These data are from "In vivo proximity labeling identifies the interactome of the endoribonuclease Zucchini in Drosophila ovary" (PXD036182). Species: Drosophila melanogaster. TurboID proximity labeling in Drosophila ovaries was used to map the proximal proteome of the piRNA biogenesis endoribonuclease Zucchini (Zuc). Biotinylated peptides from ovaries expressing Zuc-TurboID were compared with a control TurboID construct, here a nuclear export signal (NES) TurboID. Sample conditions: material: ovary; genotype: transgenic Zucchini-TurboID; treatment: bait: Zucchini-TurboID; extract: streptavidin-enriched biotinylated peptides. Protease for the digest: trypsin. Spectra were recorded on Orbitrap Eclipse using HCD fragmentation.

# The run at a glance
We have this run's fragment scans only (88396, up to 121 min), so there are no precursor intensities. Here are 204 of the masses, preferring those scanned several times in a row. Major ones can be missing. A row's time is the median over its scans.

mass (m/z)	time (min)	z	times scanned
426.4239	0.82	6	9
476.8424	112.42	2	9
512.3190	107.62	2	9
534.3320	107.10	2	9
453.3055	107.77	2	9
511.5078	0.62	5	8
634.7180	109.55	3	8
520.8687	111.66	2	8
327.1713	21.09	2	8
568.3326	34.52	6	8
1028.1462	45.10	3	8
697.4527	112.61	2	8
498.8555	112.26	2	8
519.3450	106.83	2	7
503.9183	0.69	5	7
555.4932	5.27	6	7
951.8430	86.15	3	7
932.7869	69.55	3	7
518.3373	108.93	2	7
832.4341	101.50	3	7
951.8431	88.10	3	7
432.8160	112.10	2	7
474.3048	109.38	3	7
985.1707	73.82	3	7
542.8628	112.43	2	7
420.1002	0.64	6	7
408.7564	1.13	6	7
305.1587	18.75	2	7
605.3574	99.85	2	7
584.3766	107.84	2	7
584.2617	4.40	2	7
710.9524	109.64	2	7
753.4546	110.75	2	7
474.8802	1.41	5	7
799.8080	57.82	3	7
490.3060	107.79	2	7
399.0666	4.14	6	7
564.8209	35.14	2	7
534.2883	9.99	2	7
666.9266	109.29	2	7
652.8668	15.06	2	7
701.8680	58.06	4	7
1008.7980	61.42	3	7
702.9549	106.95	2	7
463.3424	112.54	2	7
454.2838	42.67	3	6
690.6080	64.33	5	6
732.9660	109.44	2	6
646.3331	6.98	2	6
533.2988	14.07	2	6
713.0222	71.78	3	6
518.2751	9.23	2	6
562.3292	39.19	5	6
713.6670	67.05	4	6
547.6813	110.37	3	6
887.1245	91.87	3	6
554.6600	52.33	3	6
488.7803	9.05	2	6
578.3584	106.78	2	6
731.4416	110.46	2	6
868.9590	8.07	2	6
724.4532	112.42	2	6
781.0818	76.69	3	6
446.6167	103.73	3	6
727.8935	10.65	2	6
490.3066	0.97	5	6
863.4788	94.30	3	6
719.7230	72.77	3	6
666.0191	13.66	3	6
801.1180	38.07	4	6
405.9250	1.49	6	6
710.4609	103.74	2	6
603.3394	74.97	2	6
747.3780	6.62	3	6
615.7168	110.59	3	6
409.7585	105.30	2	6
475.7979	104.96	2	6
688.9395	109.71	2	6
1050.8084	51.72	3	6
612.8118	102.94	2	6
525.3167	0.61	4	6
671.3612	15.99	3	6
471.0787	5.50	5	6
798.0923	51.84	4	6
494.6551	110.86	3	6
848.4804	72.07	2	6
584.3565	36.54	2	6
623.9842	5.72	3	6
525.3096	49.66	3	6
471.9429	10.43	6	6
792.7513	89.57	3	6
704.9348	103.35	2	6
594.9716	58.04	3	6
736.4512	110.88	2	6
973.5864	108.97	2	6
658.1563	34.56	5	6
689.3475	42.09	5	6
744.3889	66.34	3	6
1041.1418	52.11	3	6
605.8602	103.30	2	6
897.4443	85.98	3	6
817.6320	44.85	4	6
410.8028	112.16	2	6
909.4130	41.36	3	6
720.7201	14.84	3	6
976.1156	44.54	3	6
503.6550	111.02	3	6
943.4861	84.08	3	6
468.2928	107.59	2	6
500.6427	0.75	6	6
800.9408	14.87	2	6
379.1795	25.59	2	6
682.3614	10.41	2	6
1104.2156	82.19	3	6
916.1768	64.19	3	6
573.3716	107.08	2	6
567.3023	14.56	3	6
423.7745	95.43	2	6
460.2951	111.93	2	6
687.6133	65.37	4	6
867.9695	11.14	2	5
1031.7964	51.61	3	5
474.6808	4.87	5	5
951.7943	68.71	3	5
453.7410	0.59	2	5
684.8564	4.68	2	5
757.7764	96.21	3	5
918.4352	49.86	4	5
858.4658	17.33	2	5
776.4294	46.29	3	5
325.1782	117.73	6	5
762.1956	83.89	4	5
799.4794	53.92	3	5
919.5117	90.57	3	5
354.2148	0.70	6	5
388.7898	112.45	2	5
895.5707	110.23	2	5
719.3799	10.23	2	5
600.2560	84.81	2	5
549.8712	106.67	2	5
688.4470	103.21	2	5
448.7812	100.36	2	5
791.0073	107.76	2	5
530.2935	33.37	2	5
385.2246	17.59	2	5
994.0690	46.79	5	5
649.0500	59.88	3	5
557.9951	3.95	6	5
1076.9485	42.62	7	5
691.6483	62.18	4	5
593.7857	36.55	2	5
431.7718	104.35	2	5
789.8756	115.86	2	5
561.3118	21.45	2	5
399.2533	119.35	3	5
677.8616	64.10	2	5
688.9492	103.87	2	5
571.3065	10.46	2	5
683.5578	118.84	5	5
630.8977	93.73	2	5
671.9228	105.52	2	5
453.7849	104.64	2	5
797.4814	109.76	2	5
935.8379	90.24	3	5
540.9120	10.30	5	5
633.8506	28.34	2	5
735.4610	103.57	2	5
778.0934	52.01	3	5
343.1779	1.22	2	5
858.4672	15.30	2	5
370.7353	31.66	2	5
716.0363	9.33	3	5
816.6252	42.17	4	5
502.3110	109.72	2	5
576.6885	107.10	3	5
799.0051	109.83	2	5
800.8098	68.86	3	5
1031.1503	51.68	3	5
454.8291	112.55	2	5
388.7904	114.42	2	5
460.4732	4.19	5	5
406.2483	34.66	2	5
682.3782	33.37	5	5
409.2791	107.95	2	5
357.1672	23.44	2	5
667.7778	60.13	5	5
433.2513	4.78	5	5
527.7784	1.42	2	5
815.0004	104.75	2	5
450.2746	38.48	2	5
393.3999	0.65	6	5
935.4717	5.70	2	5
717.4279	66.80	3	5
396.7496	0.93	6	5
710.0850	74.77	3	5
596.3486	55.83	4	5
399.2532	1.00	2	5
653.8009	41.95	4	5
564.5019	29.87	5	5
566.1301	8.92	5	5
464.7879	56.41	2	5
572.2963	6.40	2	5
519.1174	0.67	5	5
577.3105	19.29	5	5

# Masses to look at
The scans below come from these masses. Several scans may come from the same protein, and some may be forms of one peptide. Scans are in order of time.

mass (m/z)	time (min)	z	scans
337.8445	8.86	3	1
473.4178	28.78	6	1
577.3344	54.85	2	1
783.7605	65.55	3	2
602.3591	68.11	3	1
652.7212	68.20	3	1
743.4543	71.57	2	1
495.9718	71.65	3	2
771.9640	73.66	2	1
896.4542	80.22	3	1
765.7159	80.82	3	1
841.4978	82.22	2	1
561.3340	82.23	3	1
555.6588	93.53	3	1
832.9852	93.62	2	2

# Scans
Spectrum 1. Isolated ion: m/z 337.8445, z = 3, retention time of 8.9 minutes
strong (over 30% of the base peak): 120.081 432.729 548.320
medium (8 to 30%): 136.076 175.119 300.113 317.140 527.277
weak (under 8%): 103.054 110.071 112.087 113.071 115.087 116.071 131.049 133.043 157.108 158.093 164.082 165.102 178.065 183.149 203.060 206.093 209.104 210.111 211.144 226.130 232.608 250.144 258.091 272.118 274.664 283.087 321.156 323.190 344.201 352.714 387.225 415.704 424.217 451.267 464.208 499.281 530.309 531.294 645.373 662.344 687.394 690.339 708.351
Ranking:
1) FC(cam)RPIYR | 99%
From: Leukotriene A(4) hydrolase (pepCG10602, Q9VJ39)
Assigned peaks:
mz,ion
112.087,imm. R-NH3
120.081,imm. F
133.043,imm. C(cam)
136.076,imm. Y
157.108,y1-H2O
158.093,y1-NH3
175.119,y1
183.149,int PI-CO
211.144,int PI
232.608,b3^2+
274.664,y4^2+
317.140,int C(cam)R
321.156,y2-NH3
344.201,y5-NH3^2+
352.714,y5^2+
424.217,y6-NH3^2+
432.729,y6^2+
451.267,y3
464.208,b3
527.277,int C(cam)RPI
530.309,y4-H2O
531.294,y4-NH3
548.320,y4
687.394,y5-NH3

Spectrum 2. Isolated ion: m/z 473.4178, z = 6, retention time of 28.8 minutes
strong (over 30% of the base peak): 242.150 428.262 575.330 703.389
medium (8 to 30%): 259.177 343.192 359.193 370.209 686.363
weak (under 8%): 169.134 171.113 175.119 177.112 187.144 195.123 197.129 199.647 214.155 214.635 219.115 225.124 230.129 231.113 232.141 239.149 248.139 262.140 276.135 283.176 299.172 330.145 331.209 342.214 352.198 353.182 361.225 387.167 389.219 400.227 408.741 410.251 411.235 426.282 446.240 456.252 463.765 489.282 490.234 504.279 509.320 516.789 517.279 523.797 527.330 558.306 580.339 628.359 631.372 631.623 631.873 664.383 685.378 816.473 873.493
Ranking: none found

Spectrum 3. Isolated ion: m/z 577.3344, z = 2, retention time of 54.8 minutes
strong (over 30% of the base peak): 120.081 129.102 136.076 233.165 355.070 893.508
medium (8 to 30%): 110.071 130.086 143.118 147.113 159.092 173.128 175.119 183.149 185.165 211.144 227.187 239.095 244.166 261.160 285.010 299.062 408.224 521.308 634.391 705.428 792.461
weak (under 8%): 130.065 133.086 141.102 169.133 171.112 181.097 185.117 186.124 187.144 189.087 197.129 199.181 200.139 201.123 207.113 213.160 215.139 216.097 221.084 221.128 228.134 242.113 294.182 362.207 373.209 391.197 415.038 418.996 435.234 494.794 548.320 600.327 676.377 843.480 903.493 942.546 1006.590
Ranking:
1) FLTSALLNFK | 99%
From: GH07286p (Dmel\CG13850, Q9VD14)
Assigned peaks:
mz,ion
120.081,imm. F
129.102,y1-H2O
130.086,y1-NH3
147.113,y1
187.144,int LT-CO
189.087,int TS
197.129,int LT-H2O
200.139,int LN-CO
215.139,int LT
228.134,int LN
233.165,a2
261.160,b2
294.182,y2
362.207,b3
373.209,int LTSA
391.197,y3-NH3
408.224,y3
494.794,y9-H2O^2+
521.308,y4
634.391,y5
705.428,y6
792.461,y7
893.508,y8
1006.590,y9

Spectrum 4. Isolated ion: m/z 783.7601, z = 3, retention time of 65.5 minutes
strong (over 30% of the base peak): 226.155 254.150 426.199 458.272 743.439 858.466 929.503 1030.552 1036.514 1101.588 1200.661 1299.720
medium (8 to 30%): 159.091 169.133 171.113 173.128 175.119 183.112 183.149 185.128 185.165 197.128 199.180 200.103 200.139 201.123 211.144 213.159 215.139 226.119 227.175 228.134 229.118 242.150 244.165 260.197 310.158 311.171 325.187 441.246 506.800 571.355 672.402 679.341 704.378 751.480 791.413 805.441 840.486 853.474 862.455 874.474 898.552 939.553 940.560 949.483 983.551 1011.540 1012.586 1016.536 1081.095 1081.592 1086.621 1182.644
Ranking:
1) STPLLRSLAFNISSASESLDLK | 90%
From: GH07286p (Dmel\CG13850, Q9VD14)
Assigned peaks:
mz,ion
260.197,y2
704.378,y6
791.413,y7
862.455,y8
939.553,b9
940.560,b9 13C
949.483,y9
1036.514,y10
1081.095,y20^2+
1081.592,y20^2+ 13C
1086.621,b10
1182.644,b11-H2O
1200.661,b11

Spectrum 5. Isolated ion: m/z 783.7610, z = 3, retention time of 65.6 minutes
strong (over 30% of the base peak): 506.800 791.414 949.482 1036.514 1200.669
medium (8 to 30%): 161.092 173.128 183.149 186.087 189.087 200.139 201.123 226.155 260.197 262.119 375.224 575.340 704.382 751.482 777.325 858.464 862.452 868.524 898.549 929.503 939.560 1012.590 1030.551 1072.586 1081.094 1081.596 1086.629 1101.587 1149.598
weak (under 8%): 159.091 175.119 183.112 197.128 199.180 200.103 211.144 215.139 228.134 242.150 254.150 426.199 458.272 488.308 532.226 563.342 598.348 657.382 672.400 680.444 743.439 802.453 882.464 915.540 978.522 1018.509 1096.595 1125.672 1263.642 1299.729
The same precursor as scan 4 and at about the same time. The peaks in common include that scan's b11, y2, y6, y7, y8, y9, y10 and y20^2+.
Ranking:
1) STPLLRSLAFNISSASESLDLK | 99%
From: GH07286p (Dmel\CG13850, Q9VD14)
Assigned peaks:
mz,ion
161.092,a2
173.128,int SL-CO
183.112,int SL-H2O
183.149,int PL-CO
189.087,b2
200.139,int NI-CO
201.123,int SL
211.144,int PL
228.134,int NI
260.197,y2
262.119,int FN
375.224,y3
488.308,y4
575.340,y5
657.382,b12^2+
680.444,int PLLRSL
704.382,y6
791.414,y7
862.452,y8
868.524,b8
939.560,b9
949.482,y9
1018.509,y10-H2O
1036.514,y10
1072.586,y20-NH3^2+
1081.094,y20^2+
1081.596,y20^2+ 13C
1086.629,b10
1149.598,y11
1200.669,b11
1263.642,y12

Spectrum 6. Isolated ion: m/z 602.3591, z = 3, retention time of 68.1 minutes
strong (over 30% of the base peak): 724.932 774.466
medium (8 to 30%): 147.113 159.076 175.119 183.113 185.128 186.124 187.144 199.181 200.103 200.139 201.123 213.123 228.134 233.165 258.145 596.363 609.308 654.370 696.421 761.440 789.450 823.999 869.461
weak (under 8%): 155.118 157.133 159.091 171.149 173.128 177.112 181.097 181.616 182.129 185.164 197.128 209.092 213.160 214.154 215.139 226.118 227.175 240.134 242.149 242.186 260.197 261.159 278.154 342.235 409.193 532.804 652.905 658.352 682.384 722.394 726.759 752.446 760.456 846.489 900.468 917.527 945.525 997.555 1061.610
Ranking:
1) SAVVGSIITSLGILRYR | 90%
From: GH07286p (Dmel\CG13850, Q9VD14)
Assigned peaks:
mz,ion
159.076,b2
173.128,int SI-CO
175.119,y1
183.113,int SI-H2O
187.144,int IT-CO
197.128,int IT-H2O
199.181,int II-CO
201.123,int SI
215.139,int IT
227.175,int II
240.134,b3-H2O
258.145,b3
596.363,y10^2+
652.905,y11^2+
696.421,y12^2+
724.932,y13^2+
774.466,y14^2+
823.999,y15^2+
1061.610,y9-NH3
Probable second peptide in the scan: QVLLRPC(cam)SKVIIKFLTVMMK/4 at m/z 601.86, with y1 147.113, b2 228.134, y2 278.154, y3 409.193, y5 609.308, y6 722.394, y7 869.461, y8 997.555

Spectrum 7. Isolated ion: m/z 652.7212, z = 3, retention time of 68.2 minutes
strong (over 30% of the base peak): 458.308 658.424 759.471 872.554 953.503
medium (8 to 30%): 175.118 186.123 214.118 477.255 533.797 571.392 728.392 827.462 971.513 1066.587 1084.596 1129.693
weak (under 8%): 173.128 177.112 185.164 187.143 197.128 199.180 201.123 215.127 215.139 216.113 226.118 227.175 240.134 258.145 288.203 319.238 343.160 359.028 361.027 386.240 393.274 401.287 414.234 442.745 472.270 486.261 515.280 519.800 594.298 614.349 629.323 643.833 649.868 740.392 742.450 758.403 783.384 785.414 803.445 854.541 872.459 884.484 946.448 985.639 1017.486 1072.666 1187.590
Ranking:
1) NVEKSAVVGSIITSLGILR | 99%
From: GH07286p (Dmel\CG13850, Q9VD14)
Assigned peaks:
mz,ion
173.128,int SI-CO
175.118,y1
186.123,a2
187.143,int IT-CO
197.128,int IT-H2O
199.180,int II-CO
201.123,int SI
214.118,b2
215.139,int IT
227.175,int II
240.134,int EK-H2O
258.145,int EK
288.203,y2
343.160,b3
386.240,int KSAV
401.287,y3
414.234,b8^2+
442.745,b9^2+
458.308,y4
477.255,b10-H2O^2+
486.261,b10^2+
533.797,b11-H2O^2+
571.392,y5
629.323,b6
649.868,b13^2+
658.424,y6
728.392,b7
742.450,y7-NH3
759.471,y7
827.462,b8
854.541,y8-H2O
872.554,y8
884.484,b9
953.503,b10-H2O
971.513,b10
985.639,y9
1066.587,b11-H2O
1072.666,y10
1084.596,b11
1129.693,y11

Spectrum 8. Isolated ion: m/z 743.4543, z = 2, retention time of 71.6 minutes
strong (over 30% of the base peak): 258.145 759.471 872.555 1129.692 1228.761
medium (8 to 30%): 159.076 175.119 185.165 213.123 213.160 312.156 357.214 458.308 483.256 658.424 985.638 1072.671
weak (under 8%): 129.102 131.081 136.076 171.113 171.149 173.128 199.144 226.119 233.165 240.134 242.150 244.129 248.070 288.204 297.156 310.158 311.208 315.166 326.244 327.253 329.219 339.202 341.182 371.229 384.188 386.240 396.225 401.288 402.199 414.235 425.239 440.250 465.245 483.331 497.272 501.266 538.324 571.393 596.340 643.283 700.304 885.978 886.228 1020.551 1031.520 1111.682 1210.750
Against scan 6, this peptide measures about 319.16 Da lighter. Shared peaks include scan 6's b2, b3 and y1.
Ranking:
1) SAVVGSIITSLGILR | 99%
From: GH07286p (Dmel\CG13850, Q9VD14)
Assigned peaks:
mz,ion
131.081,a2
159.076,b2
171.113,int AV
171.149,int VV-CO
175.119,y1
199.144,int VV
226.119,int VGS-H2O
240.134,b3-H2O
244.129,int VGS
258.145,b3
288.204,y2
329.219,a4
339.202,b4-H2O
357.214,b4
371.229,int GSII
386.240,a5
396.225,b5-H2O
401.288,y3
414.235,b5
458.308,y4
483.256,b6-H2O
501.266,b6
571.393,y5
596.340,b7-H2O
658.424,y6
759.471,y7
872.555,y8
985.638,y9
1072.671,y10
1111.682,y11-H2O
1129.692,y11
1210.750,y12-H2O
1228.761,y12

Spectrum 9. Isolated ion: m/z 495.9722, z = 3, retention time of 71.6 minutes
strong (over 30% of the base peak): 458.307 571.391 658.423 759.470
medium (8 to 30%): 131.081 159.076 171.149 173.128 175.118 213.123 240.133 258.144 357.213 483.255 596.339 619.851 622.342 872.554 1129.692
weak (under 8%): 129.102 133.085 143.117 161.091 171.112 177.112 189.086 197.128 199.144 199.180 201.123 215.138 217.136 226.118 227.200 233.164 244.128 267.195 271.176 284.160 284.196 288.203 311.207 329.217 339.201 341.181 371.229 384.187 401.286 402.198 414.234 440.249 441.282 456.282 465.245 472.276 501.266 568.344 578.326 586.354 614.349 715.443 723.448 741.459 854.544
The same neutral mass as scan 8, in a different charge state and at about the same time. Shared peaks include that scan's y2, y3, y4, y5, y6, y7, y8 and y11.
Ranking:
1) SAVVGSIITSLGILR | 99%
From: GH07286p (Dmel\CG13850, Q9VD14)
Assigned peaks:
mz,ion
131.081,a2
143.117,int AV-CO
159.076,b2
161.091,int TS-CO
171.112,int AV
171.149,int VV-CO
173.128,int SI-CO
175.118,y1
189.086,int TS
197.128,int IT-H2O
199.144,int VV
201.123,int SI
215.138,int IT
226.118,int VGS-H2O
240.133,b3-H2O
244.128,int VGS
258.144,b3
271.176,y2-NH3
284.196,int LGI
288.203,y2
329.217,a4
339.201,b4-H2O
357.213,b4
371.229,int GSII
401.286,y3
414.234,b5
441.282,y4-NH3
458.307,y4
483.255,b6-H2O
501.266,b6
571.391,y5
586.354,a7
596.339,b7-H2O
614.349,b7
658.423,y6
741.459,y7-H2O
759.470,y7
854.544,y8-H2O
872.554,y8
1129.692,y11

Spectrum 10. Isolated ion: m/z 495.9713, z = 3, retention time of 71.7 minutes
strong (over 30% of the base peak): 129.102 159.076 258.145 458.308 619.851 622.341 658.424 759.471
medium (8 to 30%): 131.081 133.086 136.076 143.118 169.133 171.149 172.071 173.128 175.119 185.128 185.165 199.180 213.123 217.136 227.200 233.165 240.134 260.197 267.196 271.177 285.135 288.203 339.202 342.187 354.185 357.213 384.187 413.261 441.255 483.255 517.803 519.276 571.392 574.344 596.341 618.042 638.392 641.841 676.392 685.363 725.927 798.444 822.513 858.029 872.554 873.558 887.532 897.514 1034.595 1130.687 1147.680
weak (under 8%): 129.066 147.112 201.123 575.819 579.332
The same neutral mass as scan 8, at another charge and at about the same time. Shared peaks include scan 8's b4, y1, y2, y4, y5, y6, y7 and y8.
Ranking:
1) SAVVGSIITSLGILR | 99%
From: GH07286p (Dmel\CG13850, Q9VD14)
Assigned peaks:
mz,ion
131.081,a2
159.076,b2
173.128,int SI-CO
175.119,y1
201.123,int SI
240.134,b3-H2O
258.145,b3
271.177,y2-NH3
288.203,y2
339.202,b4-H2O
357.213,b4
458.308,y4
483.255,b6-H2O
571.392,y5
596.341,b7-H2O
658.424,y6
759.471,y7
872.554,y8

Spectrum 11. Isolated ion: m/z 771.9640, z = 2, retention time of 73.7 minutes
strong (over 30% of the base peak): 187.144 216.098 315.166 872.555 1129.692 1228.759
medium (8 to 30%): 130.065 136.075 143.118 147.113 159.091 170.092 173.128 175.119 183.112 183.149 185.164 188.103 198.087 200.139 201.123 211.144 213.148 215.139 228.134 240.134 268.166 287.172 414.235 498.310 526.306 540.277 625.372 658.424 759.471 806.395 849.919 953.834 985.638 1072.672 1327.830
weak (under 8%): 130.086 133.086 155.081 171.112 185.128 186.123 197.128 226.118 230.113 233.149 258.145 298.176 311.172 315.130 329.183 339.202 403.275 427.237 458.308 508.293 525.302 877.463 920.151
Relative to scan 9, the neutral mass is about 57.02 Da heavier. Recurring here: scan 9's y1, y4, y6, y7, y8 and y11. Moved by the same mass: scan 9's b2 to 216.098, b3 to 315.166, b4 to 414.235.
Ranking:
1) (cam)-SAVVGSIITSLGILR | 70%
From: GH07286p (Dmel\CG13850, Q9VD14), if the peptide is right
Assigned peaks:
mz,ion
143.118,int AV-CO
171.112,int AV
173.128,int SI-CO
175.119,y1
183.112,int SI-H2O
187.144,int IT-CO
188.103,a2
197.128,int IT-H2O
198.087,b2-H2O
201.123,int SI
215.139,int IT
216.098,b2
240.134,int GSI-H2O
258.145,int GSI
287.172,a3
315.166,b3
414.235,b4
458.308,y4
540.277,b6-H2O
658.424,y6
759.471,y7
872.555,y8
985.638,y9
1072.672,y10
1129.692,y11
1228.759,y12
1327.830,y13

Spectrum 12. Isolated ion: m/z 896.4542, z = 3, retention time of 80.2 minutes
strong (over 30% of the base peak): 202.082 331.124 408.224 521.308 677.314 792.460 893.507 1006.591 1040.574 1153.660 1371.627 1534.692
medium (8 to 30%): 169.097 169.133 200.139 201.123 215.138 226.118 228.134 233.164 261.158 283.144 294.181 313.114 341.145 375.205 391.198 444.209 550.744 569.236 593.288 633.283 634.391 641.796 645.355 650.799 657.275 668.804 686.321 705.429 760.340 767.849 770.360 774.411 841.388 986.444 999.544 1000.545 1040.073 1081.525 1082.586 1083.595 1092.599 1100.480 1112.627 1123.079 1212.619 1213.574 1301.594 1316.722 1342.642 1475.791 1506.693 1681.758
Against scan 3, the neutral mass is about 1533.69 Da heavier. Recurring here: that scan's y2, y3, y4, y5, y6, y7, y8 and y9.
Ranking:
1) NSEIC(cam)RPQDLSAYFLTSALLNFK | 99%
From: GH07286p (Dmel\CG13850, Q9VD14)
Assigned peaks:
mz,ion
200.139,int LN-CO
201.123,int LS
202.082,b2
215.138,int LT
226.118,int PQ
228.134,int LN
261.158,y4^2+
294.181,y2
313.114,b3-H2O
331.124,b3
341.145,int PQD
375.205,int LNF
391.198,y3-NH3
408.224,y3
444.209,b4
521.308,y4
550.744,b9^2+
634.391,y5
641.796,b11-H2O^2+
650.799,b11^2+
677.314,b12-H2O^2+
686.321,b12^2+
705.429,y6
760.340,b6
767.849,b13^2+
792.460,y7
841.388,b14^2+
893.507,y8
1006.591,y9
1100.480,b9
1153.660,y10
1316.722,y11
1371.627,b12
1506.693,a13
1534.692,b13
1681.758,b14

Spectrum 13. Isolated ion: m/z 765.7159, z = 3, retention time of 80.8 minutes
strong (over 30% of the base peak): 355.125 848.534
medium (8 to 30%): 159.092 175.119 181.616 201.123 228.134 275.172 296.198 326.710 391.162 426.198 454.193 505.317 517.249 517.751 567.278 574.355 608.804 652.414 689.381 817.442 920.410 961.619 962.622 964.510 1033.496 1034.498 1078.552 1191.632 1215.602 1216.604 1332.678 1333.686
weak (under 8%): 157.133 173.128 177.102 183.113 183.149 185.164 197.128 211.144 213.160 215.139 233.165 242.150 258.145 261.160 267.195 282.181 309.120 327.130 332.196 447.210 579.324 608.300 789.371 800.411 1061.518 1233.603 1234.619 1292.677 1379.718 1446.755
Ranking:
1) (pyro)-QAGDVLFAMSTLNFQDSVLGAK | 99%
From: GH07286p (Dmel\CG13850, Q9VD14)
Assigned peaks:
mz,ion
201.123,y2-NH3
242.150,int LGA
258.145,y3-NH3
275.172,y3
327.130,a4
332.196,int LFA
355.125,b4
391.162,int FQD
426.198,a5
454.193,b5
567.278,b6
574.355,y6
689.381,y7
800.411,y8-NH3
817.442,y8
964.510,y9
1061.518,y10-NH3
1078.552,y10
1191.632,y11
1292.677,y12
1379.718,y13

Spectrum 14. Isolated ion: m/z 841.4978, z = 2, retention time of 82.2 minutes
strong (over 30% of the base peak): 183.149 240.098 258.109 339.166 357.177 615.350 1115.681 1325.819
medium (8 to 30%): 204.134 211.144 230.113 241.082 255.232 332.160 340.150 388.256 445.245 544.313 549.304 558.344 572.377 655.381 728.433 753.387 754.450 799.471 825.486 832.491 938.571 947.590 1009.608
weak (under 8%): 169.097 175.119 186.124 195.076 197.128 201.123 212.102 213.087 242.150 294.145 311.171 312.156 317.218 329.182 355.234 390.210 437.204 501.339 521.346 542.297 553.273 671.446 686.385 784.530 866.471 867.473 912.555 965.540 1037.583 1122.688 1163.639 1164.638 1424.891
Ranking:
1) QEVPIPAYLVAIAIGK | 99%
From: Leukotriene A(4) hydrolase (pepCG10602, Q9VJ39)
Assigned peaks:
mz,ion
169.097,int PA
183.149,int PI-CO
186.124,y2-H2O
197.128,int VP
204.134,y2
211.144,int PI
230.113,a2
240.098,b2-H2O
241.082,b2-NH3
242.150,int AIG
258.109,b2
317.218,y3
329.182,a3
332.160,int PAY
339.166,b3-H2O
340.150,b3-NH3
355.234,int VAIA
357.177,b3
388.256,y4
437.204,b4-NH3
445.245,int IPAY
501.339,y5
542.297,int PIPAY
544.313,int PAYLV
549.304,b5-H2O
558.344,y11^2+
572.377,y6
615.350,int PAYLVA
655.381,int PIPAYL
671.446,y7
784.530,y8
832.491,precursor-H2O^2+
947.590,y9
1115.681,y11
1163.639,b11-H2O
1164.638,b11-NH3
1325.819,y13
1424.891,y14

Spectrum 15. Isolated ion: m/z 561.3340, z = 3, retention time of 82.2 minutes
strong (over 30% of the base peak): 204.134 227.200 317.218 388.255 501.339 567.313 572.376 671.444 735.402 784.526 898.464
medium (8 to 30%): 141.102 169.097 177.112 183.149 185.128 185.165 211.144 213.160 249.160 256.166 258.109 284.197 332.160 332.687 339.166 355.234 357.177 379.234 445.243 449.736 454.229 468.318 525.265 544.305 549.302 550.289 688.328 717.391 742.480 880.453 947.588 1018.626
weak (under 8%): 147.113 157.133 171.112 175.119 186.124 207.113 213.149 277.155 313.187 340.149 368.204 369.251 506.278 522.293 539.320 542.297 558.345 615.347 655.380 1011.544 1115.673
Same neutral mass as scan 14, in a different charge state and at about the same time. Recurring here: scan 14's y4, y5, y6, y7, y8, y9, y11 and y11^2+.
Ranking:
1) QEVPIPAYLVAIAIGK | 99%
From: Leukotriene A(4) hydrolase (pepCG10602, Q9VJ39)
Assigned peaks:
mz,ion
141.102,int PA-CO
147.113,y1
157.133,int AI-CO
169.097,int PA
171.112,int VA
183.149,int PI-CO
185.128,int AI
185.165,int LV-CO
186.124,y2-H2O
204.134,y2
211.144,int PI
213.160,int LV
249.160,int YL-CO
256.166,int AIA
258.109,b2
277.155,int YL
284.197,int LVA
317.218,y3
332.160,int PAY
339.166,b3-H2O
340.149,b3-NH3
355.234,int VAIA
357.177,b3
369.251,int AIAI
379.234,int PIPA
388.255,y4
445.243,int IPAY
454.229,b4
501.339,y5
539.320,a5
542.297,int PIPAY
549.302,b5-H2O
550.289,b5-NH3
558.345,y11^2+
567.313,b5
572.376,y6
615.347,int PAYLVA
655.380,int PIPAYL
671.444,y7
717.391,b7-H2O
735.402,b7
784.526,y8
880.453,b8-H2O
898.464,b8
947.588,y9
1011.544,b9
1018.626,y10
1115.673,y11

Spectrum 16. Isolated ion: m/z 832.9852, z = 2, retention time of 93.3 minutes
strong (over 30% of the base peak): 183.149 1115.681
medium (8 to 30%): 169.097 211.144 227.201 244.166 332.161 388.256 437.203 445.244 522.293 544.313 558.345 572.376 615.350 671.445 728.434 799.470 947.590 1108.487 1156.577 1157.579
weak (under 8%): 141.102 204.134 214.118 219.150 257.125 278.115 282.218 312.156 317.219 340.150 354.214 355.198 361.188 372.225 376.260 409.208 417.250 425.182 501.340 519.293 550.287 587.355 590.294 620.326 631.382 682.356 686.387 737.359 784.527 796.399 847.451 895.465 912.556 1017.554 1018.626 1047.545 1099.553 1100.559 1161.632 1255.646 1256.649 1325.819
Relative to scan 15, the neutral mass is about 17.02 Da lighter. Recurring here: scan 15's y5, y6, y7, y8, y9, y10, y11 and y11^2+. Moved by the same mass: scan 15's b3 to 340.150, b4 to 437.203, b5 to 550.287.
Ranking:
1) (pyro)-QEVPIPAYLVAIAIGK | 99%
From: Leukotriene A(4) hydrolase (pepCG10602, Q9VJ39)
Assigned peaks:
mz,ion
204.134,y2
312.156,a3
317.219,y3
332.161,int PAY
340.150,b3
388.256,y4
409.208,a4
437.203,b4
445.244,int IPAY
501.340,y5
522.293,a5
544.313,int PAYLV
550.287,b5
558.345,y11^2+
572.376,y6
615.350,int PAYLVA
671.445,y7
784.527,y8
947.590,y9
1018.626,y10
1115.681,y11
1325.819,y13
Probable second peptide in the scan: VGGAASFFC(cam)AASIVGGFVNYFQPK/3 at m/z 832.08, with b3 214.118, y2 244.166, y3 372.225, y4 519.293, b7 590.294, y5 682.356, b8 737.359, y6 796.399, y7 895.465, y9 1099.553, y10 1156.577, y11 1255.646

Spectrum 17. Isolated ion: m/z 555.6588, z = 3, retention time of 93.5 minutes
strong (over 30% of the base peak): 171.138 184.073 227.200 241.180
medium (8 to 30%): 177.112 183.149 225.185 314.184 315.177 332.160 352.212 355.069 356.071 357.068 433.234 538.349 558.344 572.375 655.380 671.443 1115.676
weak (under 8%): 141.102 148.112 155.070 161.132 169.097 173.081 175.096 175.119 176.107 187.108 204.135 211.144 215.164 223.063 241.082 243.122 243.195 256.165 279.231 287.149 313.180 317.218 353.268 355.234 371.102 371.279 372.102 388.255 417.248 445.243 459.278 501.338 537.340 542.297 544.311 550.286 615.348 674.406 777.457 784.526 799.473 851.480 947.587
The same neutral mass as scan 16, in a different charge state and at about the same time. Shared peaks include scan 16's y4, y5, y6, y7, y8, y9, y11 and y11^2+.
Ranking:
1) (pyro)-QEVPIPAYLVAIAIGK | 99%
From: Leukotriene A(4) hydrolase (pepCG10602, Q9VJ39)
Assigned peaks:
mz,ion
187.108,y2-NH3
204.135,y2
241.082,b2
317.218,y3
388.255,y4
501.338,y5
550.286,b5
558.344,y11^2+
572.375,y6
671.443,y7
777.457,y15^2+
784.526,y8
947.587,y9
1115.676,y11

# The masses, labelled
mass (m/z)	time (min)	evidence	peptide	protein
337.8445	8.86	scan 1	FC(cam)RPIYR	Leukotriene A(4) hydrolase (Q9VJ39)
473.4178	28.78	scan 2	not assigned	-
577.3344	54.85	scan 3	FLTSALLNFK	GH07286p (Q9VD14)
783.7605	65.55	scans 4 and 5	STPLLRSLAFNISSASESLDLK	GH07286p (Q9VD14)
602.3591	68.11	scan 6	SAVVGSIITSLGILRYR	GH07286p (Q9VD14)
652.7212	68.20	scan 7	NVEKSAVVGSIITSLGILR	GH07286p (Q9VD14)
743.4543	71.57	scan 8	SAVVGSIITSLGILR	GH07286p (Q9VD14)
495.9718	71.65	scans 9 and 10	SAVVGSIITSLGILR	GH07286p (Q9VD14)
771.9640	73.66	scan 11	(cam)-SAVVGSIITSLGILR (uncertain)	GH07286p (Q9VD14), if the peptide is right
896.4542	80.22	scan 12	NSEIC(cam)RPQDLSAYFLTSALLNFK	GH07286p (Q9VD14)
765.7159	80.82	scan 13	(pyro)-QAGDVLFAMSTLNFQDSVLGAK	GH07286p (Q9VD14)
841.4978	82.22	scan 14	QEVPIPAYLVAIAIGK	Leukotriene A(4) hydrolase (Q9VJ39)
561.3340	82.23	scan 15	QEVPIPAYLVAIAIGK	Leukotriene A(4) hydrolase (Q9VJ39)
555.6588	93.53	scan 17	(pyro)-QEVPIPAYLVAIAIGK	Leukotriene A(4) hydrolase (Q9VJ39)
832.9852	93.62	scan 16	(pyro)-QEVPIPAYLVAIAIGK	Leukotriene A(4) hydrolase (Q9VJ39)

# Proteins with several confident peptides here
- Scans 1, 14, 15, 16 and 17: 2 peptides of Leukotriene A(4) hydrolase (pepCG10602, Q9VJ39). These scans cover residues 262-277 and 640-646 of its 684 residues.
- Scans 3, 4, 5, 6, 7, 8, 9, 10, 12 and 13: 7 peptides of GH07286p (Dmel\CG13850, Q9VD14). These scans cover residues 219-262, 274-294 and 309-331 of its 564 residues. Scan 11 may belong here too.